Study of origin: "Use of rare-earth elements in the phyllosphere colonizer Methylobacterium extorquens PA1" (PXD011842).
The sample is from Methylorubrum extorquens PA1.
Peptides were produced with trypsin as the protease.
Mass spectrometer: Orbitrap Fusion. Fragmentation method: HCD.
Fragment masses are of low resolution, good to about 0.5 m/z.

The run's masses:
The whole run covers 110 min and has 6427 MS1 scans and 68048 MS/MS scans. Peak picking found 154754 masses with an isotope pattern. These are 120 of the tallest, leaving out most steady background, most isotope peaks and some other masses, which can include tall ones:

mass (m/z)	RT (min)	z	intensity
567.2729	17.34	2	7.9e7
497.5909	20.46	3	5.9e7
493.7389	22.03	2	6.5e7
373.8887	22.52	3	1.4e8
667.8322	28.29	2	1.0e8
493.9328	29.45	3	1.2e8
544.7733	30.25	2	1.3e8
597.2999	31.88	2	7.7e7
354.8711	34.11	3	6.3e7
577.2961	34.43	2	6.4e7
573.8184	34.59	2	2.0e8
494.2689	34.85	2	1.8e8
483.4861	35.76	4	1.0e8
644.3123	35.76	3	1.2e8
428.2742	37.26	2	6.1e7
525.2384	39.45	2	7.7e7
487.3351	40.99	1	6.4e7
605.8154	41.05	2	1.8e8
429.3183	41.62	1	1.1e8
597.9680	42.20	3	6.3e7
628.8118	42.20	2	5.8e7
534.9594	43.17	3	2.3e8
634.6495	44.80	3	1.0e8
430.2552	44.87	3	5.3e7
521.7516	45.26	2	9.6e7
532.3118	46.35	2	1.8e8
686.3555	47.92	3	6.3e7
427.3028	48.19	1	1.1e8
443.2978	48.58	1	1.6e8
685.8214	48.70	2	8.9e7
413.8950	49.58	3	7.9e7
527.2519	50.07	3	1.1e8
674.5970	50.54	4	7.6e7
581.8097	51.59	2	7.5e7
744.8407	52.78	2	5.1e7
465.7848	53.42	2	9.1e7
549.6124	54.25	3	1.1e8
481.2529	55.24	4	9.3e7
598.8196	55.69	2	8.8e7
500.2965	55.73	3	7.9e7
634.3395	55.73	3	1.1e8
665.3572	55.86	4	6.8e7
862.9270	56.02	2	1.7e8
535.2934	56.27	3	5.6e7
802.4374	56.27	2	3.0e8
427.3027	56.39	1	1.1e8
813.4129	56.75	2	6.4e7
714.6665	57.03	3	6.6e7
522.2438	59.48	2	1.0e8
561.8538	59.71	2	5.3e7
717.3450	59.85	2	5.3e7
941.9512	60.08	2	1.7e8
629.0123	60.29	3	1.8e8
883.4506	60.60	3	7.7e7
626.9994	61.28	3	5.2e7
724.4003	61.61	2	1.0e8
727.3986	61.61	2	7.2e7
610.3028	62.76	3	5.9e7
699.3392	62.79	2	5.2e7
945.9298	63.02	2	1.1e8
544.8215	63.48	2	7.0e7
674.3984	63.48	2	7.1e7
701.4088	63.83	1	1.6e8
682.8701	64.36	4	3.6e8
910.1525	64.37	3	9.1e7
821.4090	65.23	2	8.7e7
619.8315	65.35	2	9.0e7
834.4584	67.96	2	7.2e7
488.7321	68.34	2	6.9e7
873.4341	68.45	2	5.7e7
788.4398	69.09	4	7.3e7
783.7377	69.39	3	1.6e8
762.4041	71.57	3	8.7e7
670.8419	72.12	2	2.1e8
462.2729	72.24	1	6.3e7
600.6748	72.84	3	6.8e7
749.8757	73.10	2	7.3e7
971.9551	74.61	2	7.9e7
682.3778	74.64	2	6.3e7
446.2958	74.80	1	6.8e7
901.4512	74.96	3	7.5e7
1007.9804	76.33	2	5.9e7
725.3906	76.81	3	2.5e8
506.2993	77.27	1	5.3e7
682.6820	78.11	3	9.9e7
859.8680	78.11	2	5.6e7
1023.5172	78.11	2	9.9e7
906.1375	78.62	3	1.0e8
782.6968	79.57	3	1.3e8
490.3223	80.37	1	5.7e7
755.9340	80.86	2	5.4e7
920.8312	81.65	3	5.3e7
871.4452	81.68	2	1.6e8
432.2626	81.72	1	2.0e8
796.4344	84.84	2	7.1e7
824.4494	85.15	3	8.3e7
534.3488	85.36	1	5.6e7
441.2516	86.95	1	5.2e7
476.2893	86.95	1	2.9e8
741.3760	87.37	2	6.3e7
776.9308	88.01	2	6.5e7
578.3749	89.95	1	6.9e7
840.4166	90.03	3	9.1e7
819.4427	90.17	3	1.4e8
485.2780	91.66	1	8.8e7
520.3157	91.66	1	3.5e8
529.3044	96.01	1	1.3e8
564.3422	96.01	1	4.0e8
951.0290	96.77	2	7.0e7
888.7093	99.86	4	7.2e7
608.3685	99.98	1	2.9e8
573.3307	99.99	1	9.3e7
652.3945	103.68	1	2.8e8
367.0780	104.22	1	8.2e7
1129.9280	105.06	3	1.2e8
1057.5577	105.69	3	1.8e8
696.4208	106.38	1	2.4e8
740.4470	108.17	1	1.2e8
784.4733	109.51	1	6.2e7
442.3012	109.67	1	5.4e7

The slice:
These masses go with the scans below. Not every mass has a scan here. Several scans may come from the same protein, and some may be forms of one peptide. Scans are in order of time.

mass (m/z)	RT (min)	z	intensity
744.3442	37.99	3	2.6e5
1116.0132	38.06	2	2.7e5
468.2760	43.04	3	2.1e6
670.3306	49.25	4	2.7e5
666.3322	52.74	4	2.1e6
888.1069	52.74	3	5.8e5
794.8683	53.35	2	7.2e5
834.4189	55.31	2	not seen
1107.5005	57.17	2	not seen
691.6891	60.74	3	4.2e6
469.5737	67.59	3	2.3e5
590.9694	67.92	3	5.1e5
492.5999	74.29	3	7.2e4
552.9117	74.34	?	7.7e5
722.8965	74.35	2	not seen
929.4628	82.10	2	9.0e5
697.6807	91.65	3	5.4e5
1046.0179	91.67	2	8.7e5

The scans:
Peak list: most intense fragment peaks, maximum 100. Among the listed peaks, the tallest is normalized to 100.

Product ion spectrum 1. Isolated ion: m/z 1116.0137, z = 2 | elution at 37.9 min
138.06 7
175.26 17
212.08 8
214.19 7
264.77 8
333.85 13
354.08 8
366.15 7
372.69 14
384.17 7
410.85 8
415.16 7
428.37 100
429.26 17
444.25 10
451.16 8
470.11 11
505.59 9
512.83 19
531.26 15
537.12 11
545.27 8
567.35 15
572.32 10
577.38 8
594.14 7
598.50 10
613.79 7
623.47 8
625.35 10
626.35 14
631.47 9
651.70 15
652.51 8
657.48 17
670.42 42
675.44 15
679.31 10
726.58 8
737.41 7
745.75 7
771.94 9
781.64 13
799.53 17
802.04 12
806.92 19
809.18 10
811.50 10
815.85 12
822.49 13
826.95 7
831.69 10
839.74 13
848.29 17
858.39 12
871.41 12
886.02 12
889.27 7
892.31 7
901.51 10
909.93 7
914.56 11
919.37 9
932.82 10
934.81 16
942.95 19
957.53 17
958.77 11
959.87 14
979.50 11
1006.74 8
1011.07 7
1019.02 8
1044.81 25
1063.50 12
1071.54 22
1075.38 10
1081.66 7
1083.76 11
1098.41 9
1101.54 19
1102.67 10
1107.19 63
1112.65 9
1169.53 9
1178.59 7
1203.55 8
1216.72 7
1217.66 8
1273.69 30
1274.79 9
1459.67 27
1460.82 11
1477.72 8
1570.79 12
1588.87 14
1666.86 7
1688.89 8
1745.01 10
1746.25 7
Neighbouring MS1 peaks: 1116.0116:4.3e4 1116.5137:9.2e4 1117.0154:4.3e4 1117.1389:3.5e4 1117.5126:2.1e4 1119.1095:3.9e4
Putative peptide: QLSASGVEGEGDGSSAEGGQPGVR, 0.99
From: DNA topoisomerase 1 (TopA, A0A2N9ANU1, Methylorubrum extorquens)
Marked peaks: 175.26 y1, 214.19 a2, 428.37 y4, 429.26 y4 13C, 625.35 b7-H2O, 626.35 b7-NH3, 670.42 y7, 799.53 y8, 811.50 b9-H2O, 957.53 y10, 1101.54 y12, 1102.67 y12 13C, 1107.19 parent-H2O^2, 1112.65 b12-H2O, 1169.53 b13-H2O, 1216.72 y13, 1273.69 y14, 1274.79 y14 13C, 1459.67 y16, 1460.82 y16 13C, 1570.79 y17-H2O, 1588.87 y17, 1745.01 y19

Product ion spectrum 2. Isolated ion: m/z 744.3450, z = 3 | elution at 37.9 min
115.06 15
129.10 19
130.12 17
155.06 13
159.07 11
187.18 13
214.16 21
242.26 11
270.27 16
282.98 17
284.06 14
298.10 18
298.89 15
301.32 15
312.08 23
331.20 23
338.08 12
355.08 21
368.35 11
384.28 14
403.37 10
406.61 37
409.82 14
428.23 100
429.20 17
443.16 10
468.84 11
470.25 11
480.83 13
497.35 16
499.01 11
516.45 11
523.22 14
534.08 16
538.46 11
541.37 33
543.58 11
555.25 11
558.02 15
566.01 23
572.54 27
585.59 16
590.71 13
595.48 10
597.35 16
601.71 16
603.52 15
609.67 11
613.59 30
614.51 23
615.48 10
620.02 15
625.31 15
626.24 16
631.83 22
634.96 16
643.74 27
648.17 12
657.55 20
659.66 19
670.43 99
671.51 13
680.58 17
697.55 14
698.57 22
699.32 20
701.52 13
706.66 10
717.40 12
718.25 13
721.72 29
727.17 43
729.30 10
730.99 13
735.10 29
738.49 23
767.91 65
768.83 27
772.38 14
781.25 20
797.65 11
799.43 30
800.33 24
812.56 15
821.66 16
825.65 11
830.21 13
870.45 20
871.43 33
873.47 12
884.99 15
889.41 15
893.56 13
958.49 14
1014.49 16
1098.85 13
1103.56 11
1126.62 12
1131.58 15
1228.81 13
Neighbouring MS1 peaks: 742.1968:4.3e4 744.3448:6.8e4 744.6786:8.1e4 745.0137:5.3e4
The same neutral mass as scan 1, at another charge and at about the same time. Shared peaks include scan 1's y4, y7 and y8.
Putative peptide: QLSASGVEGEGDGSSAEGGQPGVR, 0.99
From: DNA topoisomerase 1 (TopA, A0A2N9ANU1, Methylorubrum extorquens)
Marked peaks: 214.16 a2, 242.26 b2, 301.32 a3, 331.20 y3, 428.23 y4, 429.20 y4 13C, 566.01 b12^2, 613.59 y6, 670.43 y7, 671.51 y7 13C, 738.49 parent-H2O^3, 772.38 b8, 799.43 y8, 870.45 y9, 958.49 b10

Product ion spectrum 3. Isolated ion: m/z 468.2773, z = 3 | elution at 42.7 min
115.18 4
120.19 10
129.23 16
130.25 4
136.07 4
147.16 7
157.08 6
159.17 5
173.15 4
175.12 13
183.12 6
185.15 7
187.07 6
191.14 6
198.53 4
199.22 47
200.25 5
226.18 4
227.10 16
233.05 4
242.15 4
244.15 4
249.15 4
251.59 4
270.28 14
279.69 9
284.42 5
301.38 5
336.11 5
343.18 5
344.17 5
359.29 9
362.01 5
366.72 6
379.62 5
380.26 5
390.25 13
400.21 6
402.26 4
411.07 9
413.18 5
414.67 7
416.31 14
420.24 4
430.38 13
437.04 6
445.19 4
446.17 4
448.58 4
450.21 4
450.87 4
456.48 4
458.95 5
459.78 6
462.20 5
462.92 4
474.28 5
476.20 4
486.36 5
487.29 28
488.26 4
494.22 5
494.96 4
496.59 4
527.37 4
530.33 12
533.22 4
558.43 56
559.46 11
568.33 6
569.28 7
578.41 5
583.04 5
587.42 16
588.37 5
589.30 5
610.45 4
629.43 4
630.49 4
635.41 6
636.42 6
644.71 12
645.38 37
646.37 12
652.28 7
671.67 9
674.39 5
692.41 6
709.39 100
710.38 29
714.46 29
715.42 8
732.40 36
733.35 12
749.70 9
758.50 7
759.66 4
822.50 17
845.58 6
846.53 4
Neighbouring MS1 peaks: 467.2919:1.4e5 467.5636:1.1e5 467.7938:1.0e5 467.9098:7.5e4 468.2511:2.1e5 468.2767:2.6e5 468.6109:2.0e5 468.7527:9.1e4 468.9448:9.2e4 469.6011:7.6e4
Putative peptide: RLPYDSLAALRK, 0.99
From: NADH-quinone oxidoreductase (KEC54_06145, A0AAX3WHX7, Methylorubrum extorquens)
Marked peaks: 129.23 a1 or y1-H2O, 136.07 Imm-Y, 147.16 y1, 270.28 b2, 279.69 y5^2, 416.31 y3, 487.29 y4, 488.26 y4 13C, 530.33 b4, 558.43 y5, 559.46 y5 13C, 645.38 b5, 646.37 b5 13C, 732.40 b6, 733.35 b6 13C, 758.50 y7, 759.66 y7 13C, 845.58 b7, 846.53 b7 13C

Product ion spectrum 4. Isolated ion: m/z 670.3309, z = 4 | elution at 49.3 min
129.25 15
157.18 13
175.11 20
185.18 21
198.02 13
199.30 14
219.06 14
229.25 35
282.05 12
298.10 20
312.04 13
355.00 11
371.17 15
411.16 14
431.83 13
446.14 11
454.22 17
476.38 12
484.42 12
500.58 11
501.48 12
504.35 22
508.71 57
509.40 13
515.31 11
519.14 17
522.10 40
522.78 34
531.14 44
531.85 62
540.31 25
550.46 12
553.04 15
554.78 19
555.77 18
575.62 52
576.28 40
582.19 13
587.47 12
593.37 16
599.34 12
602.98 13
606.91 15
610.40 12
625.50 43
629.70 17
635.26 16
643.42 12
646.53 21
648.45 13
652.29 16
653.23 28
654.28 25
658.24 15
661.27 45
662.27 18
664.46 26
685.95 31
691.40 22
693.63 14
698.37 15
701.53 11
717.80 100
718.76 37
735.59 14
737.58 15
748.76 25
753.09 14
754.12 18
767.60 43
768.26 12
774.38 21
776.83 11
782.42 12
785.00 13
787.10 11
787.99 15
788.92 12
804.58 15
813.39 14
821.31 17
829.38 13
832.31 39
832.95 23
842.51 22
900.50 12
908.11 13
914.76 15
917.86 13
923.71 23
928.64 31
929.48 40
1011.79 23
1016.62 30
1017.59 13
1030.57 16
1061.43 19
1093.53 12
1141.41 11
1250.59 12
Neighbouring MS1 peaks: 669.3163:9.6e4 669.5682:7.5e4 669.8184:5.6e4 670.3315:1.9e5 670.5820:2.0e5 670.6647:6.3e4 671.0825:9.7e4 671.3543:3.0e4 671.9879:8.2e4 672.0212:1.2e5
Putative peptide: AM(+15.99)YAAHPHLAAVGQVEPSDAAATLDR, 0.99
From: NADH-quinone oxidoreductase (KEC54_06145, A0AAX3WHX7, Methylorubrum extorquens)
Marked peaks: 157.18 y1-H2O, 175.11 y1, 219.06 b2, 504.35 y4, 540.31 b10^2, 575.62 y5, 625.50 b12^2, 643.42 b6-H2O, 646.53 y6, 661.27 b6, 662.27 b6 13C, 717.80 b14^2 or y7, 767.60 b15^2, 832.31 b16^2 or y8, 1016.62 y10, 1017.59 y10 13C

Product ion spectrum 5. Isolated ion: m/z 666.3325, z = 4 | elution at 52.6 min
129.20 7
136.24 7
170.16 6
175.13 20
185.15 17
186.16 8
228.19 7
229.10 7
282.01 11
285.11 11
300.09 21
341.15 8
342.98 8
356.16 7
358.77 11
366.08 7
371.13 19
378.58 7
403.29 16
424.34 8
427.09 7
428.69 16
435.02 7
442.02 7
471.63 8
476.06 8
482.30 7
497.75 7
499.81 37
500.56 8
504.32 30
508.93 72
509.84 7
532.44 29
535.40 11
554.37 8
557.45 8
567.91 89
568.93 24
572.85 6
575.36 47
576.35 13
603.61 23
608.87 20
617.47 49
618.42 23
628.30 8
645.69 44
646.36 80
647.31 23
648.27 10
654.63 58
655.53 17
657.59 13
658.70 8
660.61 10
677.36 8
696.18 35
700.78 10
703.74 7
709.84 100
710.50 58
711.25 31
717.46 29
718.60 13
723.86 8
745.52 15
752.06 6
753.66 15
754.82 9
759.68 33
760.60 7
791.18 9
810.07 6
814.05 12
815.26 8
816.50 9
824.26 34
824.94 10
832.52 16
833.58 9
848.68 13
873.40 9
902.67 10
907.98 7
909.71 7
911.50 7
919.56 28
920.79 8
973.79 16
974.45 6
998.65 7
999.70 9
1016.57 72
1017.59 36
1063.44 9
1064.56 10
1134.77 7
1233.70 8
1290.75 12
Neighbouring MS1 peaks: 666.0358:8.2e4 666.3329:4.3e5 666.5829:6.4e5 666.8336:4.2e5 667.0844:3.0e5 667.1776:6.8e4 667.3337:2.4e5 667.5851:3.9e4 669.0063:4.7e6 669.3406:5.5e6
Relative to scan 4, this peptide measures about 15.99 Da lighter. Shared peaks include that scan's y4, y5, y6 and y10. Moved by the same mass, divided by the ion's charge: scan 4's b10^2 to 532.44, b12^2 to 617.47, b15^2 to 759.68.
Putative peptide: AMYAAHPHLAAVGQVEPSDAAATLDR, 0.99
From: NADH-quinone oxidoreductase (KEC54_06145, A0AAX3WHX7, Methylorubrum extorquens)
Marked peaks: 136.24 Imm-Y, 175.13 y1 or a2, 185.15 b2-H2O, 366.08 b3, 403.29 y3, 504.32 y4, 508.93 y10^2, 532.44 b10^2, 557.45 y5-H2O, 567.91 b11^2, 575.36 y5, 576.35 y5 13C, 617.47 b12^2, 645.69 b13^2, 646.36 y6, 647.31 y6 13C, 709.84 b14^2, 717.46 y7, 718.60 y7 13C, 759.68 b15^2, 824.26 b16^2, 832.52 y8, 833.58 y8 13C, 919.56 y9, 973.79 b19^2, 974.45 b9-H2O, 998.65 y10-H2O, 1016.57 y10, 1017.59 y10 13C, 1063.44 b10, 1233.70 b12, 1290.75 b13

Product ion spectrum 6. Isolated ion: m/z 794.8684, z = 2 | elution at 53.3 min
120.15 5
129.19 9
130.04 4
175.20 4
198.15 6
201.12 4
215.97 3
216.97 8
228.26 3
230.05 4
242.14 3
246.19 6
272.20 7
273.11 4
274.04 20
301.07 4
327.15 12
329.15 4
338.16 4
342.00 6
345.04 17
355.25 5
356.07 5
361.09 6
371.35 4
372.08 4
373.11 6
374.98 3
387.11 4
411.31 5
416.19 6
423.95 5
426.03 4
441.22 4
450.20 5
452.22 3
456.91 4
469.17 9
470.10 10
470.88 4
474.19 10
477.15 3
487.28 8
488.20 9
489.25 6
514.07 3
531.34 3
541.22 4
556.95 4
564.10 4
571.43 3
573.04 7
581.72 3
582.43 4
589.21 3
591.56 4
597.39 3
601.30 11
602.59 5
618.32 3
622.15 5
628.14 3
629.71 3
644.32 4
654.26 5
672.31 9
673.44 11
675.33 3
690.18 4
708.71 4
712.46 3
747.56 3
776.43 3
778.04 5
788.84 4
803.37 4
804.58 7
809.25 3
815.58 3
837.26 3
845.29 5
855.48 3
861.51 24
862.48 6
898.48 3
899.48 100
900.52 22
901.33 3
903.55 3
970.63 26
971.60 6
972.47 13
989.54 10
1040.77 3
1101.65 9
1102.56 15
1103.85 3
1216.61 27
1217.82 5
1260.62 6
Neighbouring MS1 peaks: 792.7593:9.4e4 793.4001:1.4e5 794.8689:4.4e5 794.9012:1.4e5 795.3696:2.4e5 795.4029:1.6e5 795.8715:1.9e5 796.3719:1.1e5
Putative peptide: TDGVDMAPEAIQDAR, 0.99
From: DNA topoisomerase 1 (TopA, A0A2N9ANU1, Methylorubrum extorquens)
Marked peaks: 175.20 y1, 216.97 b2, 228.26 y2-H2O, 274.04 b3, 345.04 a4, 355.25 b4-H2O, 361.09 y3, 373.11 b4, 470.10 b5-H2O, 488.20 b5, 601.30 b6-H2O, 672.31 b7-H2O, 673.44 y6, 690.18 b7, 898.48 b9-H2O, 899.48 y8, 900.52 y8 13C, 970.63 y9, 971.60 y9 13C, 1101.65 y10, 1216.61 y11

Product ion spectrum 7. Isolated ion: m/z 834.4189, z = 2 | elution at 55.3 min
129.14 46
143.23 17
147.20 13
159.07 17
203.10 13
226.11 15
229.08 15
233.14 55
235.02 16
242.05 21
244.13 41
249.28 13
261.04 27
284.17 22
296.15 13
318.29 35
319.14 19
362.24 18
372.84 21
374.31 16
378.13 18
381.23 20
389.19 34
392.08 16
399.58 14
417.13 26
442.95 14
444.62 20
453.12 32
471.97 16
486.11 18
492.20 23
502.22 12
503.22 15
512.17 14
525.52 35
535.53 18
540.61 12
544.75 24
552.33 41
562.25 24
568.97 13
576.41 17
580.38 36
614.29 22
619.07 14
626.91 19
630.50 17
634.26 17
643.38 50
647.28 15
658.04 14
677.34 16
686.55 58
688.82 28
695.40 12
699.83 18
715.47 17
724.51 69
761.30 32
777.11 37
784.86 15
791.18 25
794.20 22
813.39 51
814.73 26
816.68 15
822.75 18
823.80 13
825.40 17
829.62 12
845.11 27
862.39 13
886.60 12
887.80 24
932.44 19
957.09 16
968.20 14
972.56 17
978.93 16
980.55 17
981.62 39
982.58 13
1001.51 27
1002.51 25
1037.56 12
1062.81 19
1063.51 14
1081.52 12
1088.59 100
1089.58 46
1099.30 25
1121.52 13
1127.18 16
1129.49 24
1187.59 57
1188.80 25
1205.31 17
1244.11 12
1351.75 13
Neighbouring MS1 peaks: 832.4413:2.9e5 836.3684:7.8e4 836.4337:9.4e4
Putative peptide: YGPYVSDGSVNATLPK, 0.99
From: DNA topoisomerase 1 (TopA, A0A2N9ANU1, Methylorubrum extorquens)
Marked peaks: 129.14 y1-H2O, 147.20 y1, 203.10 b2-H2O, 226.11 y2-H2O, 244.13 y2, 318.29 b3, 544.75 y11^2, 552.33 a5, 562.25 b5-H2O, 580.38 b5, 643.38 y6, 724.51 y14^2, 825.40 parent-H2O^2, 829.62 y8, 886.60 y9, 1001.51 y10, 1088.59 y11, 1089.58 y11 13C, 1121.52 b11-H2O, 1187.59 y12

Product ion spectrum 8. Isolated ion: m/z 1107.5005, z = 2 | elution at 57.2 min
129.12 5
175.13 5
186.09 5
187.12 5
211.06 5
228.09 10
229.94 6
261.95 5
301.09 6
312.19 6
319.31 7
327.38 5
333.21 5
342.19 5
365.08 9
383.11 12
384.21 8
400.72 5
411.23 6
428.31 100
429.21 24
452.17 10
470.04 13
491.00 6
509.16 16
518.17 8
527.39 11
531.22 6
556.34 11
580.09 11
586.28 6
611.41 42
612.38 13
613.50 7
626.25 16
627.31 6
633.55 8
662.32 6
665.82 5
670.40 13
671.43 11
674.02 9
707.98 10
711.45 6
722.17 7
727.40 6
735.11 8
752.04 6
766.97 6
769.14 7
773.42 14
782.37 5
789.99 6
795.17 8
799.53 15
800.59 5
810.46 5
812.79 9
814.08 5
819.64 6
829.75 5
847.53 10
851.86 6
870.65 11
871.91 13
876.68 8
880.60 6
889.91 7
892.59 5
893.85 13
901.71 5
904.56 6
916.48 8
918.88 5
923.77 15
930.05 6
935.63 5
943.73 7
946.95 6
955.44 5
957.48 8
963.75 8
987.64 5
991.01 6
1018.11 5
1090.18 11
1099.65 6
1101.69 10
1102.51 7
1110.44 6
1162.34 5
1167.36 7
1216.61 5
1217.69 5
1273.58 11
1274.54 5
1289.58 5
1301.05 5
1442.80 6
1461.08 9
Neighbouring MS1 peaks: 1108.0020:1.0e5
Compared with scan 1, the neutral mass is about 17.03 Da lighter. The peaks in common include that scan's y1, y4, y7, y8, y10, y12, y13 and y14.
Putative peptide: (-17.03)-QLSASGVEGEGDGSSAEGGQPGVR, 0.99
From: DNA topoisomerase 1 (TopA, A0A2N9ANU1, Methylorubrum extorquens)
Marked peaks: 175.13 y1, 312.19 b3, 365.08 b4-H2O, 383.11 b4, 411.23 y4-NH3, 428.31 y4, 429.21 y4 13C, 452.17 b5-H2O, 470.04 b5, 509.16 b6-H2O, 527.39 b6, 556.34 y5, 626.25 b7, 627.31 b7 13C, 670.40 y7, 727.40 a8, 782.37 y8-NH3, 799.53 y8, 800.59 y8 13C, 870.65 y9, 916.48 y20^2, 957.48 y10, 1101.69 y12, 1102.51 y12 13C, 1216.61 y13, 1217.69 y13 13C, 1273.58 y14, 1274.54 y14 13C

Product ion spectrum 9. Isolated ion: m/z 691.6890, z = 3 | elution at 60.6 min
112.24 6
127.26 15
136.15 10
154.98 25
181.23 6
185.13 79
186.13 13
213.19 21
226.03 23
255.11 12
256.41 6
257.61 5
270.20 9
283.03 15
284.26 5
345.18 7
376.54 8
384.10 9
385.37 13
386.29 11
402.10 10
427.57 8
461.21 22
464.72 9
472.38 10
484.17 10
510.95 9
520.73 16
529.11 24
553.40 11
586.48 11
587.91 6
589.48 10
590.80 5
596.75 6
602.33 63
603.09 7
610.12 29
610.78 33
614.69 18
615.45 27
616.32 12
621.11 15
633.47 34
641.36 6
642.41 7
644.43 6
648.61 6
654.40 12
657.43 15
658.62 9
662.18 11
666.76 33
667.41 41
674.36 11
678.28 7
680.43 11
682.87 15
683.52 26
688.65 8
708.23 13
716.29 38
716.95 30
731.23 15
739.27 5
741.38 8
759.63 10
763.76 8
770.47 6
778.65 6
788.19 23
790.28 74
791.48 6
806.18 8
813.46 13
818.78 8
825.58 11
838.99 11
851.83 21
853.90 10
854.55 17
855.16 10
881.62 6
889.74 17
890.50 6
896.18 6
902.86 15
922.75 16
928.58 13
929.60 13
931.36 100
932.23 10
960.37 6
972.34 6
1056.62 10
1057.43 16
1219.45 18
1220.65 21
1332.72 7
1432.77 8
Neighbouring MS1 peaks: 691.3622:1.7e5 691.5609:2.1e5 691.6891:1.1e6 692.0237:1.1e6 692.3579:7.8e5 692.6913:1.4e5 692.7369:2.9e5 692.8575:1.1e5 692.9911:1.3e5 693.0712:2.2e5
Putative peptide: VIGPGAFVIYQGTHGDAGASR, 0.99
From: NADH-quinone oxidoreductase (KEC54_06145, A0AAX3WHX7, Methylorubrum extorquens)
Marked peaks: 136.15 Imm-Y, 185.13 a2, 213.19 b2, 270.20 b3, 461.21 y5, 464.72 y10^2, 529.11 y11^2, 602.33 b12^2 or y18^3, 621.11 y19^3, 633.47 y7, 642.41 b7, 666.76 y13^2, 716.29 y14^2, 741.38 b8, 770.47 y8, 790.28 y15^2, 825.58 y16^2, 853.90 y17^2, 854.55 b9, 902.86 y18^2, 928.58 y10, 931.36 y19^2, 1056.62 y11, 1219.45 y12, 1332.72 y13

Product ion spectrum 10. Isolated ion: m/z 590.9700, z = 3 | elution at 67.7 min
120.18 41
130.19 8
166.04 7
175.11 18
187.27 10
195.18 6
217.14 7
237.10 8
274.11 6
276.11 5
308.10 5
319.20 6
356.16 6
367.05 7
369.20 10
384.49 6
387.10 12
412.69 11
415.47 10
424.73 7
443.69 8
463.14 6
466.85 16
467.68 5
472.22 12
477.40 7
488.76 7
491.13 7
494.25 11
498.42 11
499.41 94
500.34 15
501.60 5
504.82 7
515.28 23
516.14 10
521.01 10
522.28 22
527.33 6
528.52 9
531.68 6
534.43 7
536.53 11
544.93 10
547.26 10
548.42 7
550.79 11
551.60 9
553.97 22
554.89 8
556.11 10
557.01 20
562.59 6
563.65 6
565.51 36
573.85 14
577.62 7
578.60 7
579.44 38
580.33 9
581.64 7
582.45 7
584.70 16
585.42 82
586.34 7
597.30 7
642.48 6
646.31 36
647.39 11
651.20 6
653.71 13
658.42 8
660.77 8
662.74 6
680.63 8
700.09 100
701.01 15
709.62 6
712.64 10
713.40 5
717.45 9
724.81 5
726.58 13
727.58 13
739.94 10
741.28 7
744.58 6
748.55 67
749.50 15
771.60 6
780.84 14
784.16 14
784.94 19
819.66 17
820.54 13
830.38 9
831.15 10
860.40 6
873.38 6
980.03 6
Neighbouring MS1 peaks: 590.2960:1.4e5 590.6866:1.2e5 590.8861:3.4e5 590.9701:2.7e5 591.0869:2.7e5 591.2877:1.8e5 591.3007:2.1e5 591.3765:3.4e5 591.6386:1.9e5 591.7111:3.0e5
Putative peptide: AGFPPGDAREDWAILR, 0.99
From: NADH-quinone oxidoreductase (KEC54_06145, A0AAX3WHX7, Methylorubrum extorquens)
Marked peaks: 120.18 Imm-F, 175.11 y1, 276.11 b3, 472.22 y4, 499.41 y13^3 or b10^2, 527.33 b6, 565.51 y9^2, 658.42 y5, 700.09 y12^2, 748.55 y13^2

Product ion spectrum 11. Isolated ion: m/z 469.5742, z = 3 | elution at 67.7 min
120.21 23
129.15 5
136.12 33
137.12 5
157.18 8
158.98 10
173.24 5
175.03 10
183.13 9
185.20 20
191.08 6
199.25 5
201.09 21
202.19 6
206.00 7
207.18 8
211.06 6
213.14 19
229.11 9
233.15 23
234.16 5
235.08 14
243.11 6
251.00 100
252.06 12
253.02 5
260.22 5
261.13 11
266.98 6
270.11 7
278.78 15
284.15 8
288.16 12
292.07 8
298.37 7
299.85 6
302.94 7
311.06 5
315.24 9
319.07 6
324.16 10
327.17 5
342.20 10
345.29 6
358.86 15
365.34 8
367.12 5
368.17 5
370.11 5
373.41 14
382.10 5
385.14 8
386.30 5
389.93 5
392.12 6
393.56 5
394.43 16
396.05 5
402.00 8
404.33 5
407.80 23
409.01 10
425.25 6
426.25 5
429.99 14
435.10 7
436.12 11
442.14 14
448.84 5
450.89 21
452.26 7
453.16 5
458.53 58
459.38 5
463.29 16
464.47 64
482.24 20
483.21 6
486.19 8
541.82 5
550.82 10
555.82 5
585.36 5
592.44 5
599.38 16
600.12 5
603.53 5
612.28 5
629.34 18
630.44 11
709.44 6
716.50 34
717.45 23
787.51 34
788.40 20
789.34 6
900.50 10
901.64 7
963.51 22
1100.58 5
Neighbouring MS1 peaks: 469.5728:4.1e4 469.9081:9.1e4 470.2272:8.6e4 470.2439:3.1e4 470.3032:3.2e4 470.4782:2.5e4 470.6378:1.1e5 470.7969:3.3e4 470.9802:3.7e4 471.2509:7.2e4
Putative peptide: DYEVLASFGHIR, 0.99
From: DNA topoisomerase 1 (TopA, A0A2N9ANU1, Methylorubrum extorquens)
Marked peaks: 120.21 Imm-F, 136.12 Imm-Y, 175.03 y1, 213.14 y3^2, 251.00 a2, 261.13 b2-H2O, 288.16 y2, 315.24 y5^2, 358.86 y6^2, 394.43 y7^2, 425.25 y3, 450.89 y8^2, 463.29 b8^2, 482.24 y4, 483.21 y4 13C, 629.34 y5, 716.50 y6, 787.51 y7, 788.40 y7 13C, 900.50 y8, 901.64 y8 13C

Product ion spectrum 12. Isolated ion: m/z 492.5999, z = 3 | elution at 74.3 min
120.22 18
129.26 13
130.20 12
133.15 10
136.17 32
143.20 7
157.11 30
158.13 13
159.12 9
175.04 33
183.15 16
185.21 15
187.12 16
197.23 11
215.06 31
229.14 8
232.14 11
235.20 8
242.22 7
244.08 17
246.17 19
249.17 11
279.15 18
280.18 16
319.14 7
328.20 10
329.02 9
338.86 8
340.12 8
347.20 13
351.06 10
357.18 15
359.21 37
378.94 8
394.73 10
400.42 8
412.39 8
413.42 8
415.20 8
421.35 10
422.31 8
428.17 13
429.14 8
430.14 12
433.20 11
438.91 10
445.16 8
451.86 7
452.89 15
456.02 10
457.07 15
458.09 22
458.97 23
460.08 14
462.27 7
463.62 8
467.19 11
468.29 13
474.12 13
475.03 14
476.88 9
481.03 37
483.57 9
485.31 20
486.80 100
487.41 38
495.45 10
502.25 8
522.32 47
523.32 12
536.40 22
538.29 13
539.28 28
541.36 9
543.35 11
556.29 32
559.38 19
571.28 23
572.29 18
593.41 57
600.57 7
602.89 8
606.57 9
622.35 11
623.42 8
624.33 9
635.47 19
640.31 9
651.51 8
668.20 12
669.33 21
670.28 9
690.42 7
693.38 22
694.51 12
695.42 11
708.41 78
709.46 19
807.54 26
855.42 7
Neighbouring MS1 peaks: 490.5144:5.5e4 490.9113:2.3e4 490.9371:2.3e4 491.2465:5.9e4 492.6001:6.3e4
Putative peptide: QIDQALVDAYLAR, 0.99
From: DNA topoisomerase 1 (TopA, A0A2N9ANU1, Methylorubrum extorquens)
Marked peaks: 136.17 Imm-Y, 157.11 y1-H2O, 175.04 y1, 229.14 y2-NH3, 242.22 b2, 246.17 y2, 340.12 b3-NH3, 357.18 b3, 359.21 y3, 451.86 y8-H2O^2, 485.31 b4, 486.80 parent-H2O^3, 522.32 y4, 523.32 y4 13C, 538.29 b5-H2O, 539.28 b5-NH3, 556.29 b5, 559.38 b10^2, 593.41 y5, 651.51 b12^2, 669.33 b6, 670.28 b6 13C, 690.42 y6-H2O, 708.41 y6, 709.46 y6 13C, 807.54 y7

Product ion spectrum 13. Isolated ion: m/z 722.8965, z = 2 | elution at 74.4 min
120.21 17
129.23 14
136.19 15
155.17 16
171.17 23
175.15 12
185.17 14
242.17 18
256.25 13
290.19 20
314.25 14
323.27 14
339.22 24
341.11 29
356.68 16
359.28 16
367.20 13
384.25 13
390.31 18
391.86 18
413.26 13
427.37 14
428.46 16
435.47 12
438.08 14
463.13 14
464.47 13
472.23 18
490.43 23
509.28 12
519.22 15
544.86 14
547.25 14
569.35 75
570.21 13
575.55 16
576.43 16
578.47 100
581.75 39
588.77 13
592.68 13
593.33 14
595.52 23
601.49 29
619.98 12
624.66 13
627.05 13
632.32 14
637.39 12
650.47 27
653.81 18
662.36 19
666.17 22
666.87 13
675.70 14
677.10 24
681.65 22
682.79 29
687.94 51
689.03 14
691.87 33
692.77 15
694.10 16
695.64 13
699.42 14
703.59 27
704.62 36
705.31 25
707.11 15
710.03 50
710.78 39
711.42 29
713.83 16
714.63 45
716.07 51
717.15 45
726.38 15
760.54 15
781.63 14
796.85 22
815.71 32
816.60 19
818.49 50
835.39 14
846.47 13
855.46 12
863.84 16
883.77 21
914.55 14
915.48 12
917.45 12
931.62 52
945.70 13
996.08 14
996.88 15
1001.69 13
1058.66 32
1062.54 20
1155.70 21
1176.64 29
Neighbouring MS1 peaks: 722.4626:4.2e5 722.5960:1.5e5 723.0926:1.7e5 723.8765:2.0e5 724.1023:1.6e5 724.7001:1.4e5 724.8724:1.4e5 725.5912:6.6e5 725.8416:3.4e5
Putative peptide: GMTPGSVTLEIALR, 0.99
From: DNA topoisomerase 1 (TopA, A0A2N9ANU1, Methylorubrum extorquens)
Marked peaks: 171.17 b2-H2O, 175.15 y1, 290.19 b3, 359.28 y3 or a4, 578.47 y11^2, 601.49 y5, 815.71 y7, 816.60 y7 13C, 914.55 y8, 1001.69 y9, 1058.66 y10, 1155.70 y11

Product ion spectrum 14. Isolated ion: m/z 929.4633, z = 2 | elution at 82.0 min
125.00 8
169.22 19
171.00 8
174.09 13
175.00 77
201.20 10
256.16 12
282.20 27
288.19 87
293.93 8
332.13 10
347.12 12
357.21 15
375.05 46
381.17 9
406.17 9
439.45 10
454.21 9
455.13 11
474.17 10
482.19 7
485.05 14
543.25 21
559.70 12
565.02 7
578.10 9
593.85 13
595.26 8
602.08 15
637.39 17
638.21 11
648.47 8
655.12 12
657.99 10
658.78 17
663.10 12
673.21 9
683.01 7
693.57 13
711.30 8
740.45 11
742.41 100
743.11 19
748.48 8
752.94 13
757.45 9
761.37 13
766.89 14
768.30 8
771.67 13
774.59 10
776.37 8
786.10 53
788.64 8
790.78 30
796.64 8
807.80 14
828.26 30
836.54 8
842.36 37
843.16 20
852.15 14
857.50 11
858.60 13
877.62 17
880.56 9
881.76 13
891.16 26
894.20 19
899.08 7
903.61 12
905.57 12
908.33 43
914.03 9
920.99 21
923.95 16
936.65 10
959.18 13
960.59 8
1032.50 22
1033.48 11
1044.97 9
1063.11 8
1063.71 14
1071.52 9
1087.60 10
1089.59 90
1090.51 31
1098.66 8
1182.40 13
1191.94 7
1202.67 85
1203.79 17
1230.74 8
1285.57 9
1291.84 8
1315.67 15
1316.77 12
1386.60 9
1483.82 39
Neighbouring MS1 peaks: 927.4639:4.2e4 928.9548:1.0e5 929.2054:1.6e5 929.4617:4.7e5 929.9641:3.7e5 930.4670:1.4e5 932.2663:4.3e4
Putative peptide: no reliable match

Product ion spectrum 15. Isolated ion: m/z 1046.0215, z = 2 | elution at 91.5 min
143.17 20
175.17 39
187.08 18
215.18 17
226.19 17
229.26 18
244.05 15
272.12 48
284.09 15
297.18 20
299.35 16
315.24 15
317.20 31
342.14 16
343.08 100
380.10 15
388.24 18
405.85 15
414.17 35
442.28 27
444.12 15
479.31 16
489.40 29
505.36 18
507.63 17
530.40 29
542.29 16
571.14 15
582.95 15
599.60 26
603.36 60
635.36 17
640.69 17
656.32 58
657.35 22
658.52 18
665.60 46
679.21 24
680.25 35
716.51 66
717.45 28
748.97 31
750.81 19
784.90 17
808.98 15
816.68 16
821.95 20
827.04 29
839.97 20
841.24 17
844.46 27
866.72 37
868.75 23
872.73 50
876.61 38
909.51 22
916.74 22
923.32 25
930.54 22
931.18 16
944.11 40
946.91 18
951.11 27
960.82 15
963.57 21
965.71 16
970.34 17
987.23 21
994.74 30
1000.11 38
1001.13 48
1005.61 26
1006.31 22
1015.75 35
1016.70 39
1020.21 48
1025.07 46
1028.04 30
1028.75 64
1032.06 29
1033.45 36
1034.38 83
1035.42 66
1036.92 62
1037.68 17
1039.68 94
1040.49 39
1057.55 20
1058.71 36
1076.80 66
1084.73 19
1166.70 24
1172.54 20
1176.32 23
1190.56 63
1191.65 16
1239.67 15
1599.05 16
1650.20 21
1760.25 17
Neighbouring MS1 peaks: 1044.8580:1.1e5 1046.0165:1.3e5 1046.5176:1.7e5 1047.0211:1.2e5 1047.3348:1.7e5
Putative peptide: DVGAVTDGWNGFGVLNTAAAR, 0.99
From: NADH-quinone oxidoreductase (KEC54_06145, A0AAX3WHX7, Methylorubrum extorquens)
Marked peaks: 175.17 y1, 187.08 a2, 215.18 b2, 229.26 y2-NH3, 244.05 a3, 272.12 b3, 299.35 y3-H2O, 315.24 a4, 317.20 y3, 343.08 b4, 388.24 y4, 442.28 b5, 489.40 y5, 603.36 y6, 716.51 y7, 717.45 y7 13C, 872.73 y9, 1036.92 parent-H2O^2, 1076.80 y11, 1190.56 y12, 1191.65 y12 13C

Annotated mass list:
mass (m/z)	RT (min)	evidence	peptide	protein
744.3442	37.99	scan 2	QLSASGVEGEGDGSSAEGGQPGVR	TopA
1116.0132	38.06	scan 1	QLSASGVEGEGDGSSAEGGQPGVR	TopA
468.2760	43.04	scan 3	RLPYDSLAALRK	NADH-quinone oxidoreductase (A0AAX3WHX7)
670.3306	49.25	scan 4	AM(+15.99)YAAHPHLAAVGQVEPSDAAATLDR	NADH-quinone oxidoreductase (A0AAX3WHX7)
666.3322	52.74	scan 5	AMYAAHPHLAAVGQVEPSDAAATLDR	NADH-quinone oxidoreductase (A0AAX3WHX7)
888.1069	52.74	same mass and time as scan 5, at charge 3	AMYAAHPHLAAVGQVEPSDAAATLDR	NADH-quinone oxidoreductase (A0AAX3WHX7)
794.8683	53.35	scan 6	TDGVDMAPEAIQDAR	TopA
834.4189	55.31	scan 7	YGPYVSDGSVNATLPK	TopA
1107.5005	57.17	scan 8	(-17.03)-QLSASGVEGEGDGSSAEGGQPGVR	TopA
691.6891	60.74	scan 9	VIGPGAFVIYQGTHGDAGASR	NADH-quinone oxidoreductase (A0AAX3WHX7)
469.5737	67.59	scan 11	DYEVLASFGHIR	TopA
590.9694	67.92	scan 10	AGFPPGDAREDWAILR	NADH-quinone oxidoreductase (A0AAX3WHX7)
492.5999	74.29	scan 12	QIDQALVDAYLAR	TopA
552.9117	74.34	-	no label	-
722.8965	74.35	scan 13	GMTPGSVTLEIALR	TopA
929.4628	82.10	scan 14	no label	-
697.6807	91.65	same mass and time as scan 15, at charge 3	DVGAVTDGWNGFGVLNTAAAR	NADH-quinone oxidoreductase (A0AAX3WHX7)
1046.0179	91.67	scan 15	DVGAVTDGWNGFGVLNTAAAR	NADH-quinone oxidoreductase (A0AAX3WHX7)

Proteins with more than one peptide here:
- Scans 1, 2, 6, 7, 8, 11, 12 and 13: 6 peptides of DNA topoisomerase 1 (TopA, A0A2N9ANU1, Methylorubrum extorquens). These scans cover residues 22-33, 129-141, 306-320, 636-659, 704-717 and 809-824 of its 910 residues.
- Scans 3, 4, 5, 9, 10 and 15: 5 peptides of NADH-quinone oxidoreductase (KEC54_06145, A0AAX3WHX7, Methylorubrum extorquens). These scans cover residues 470-490, 528-548, 578-593 and 602-639 of its 688 residues.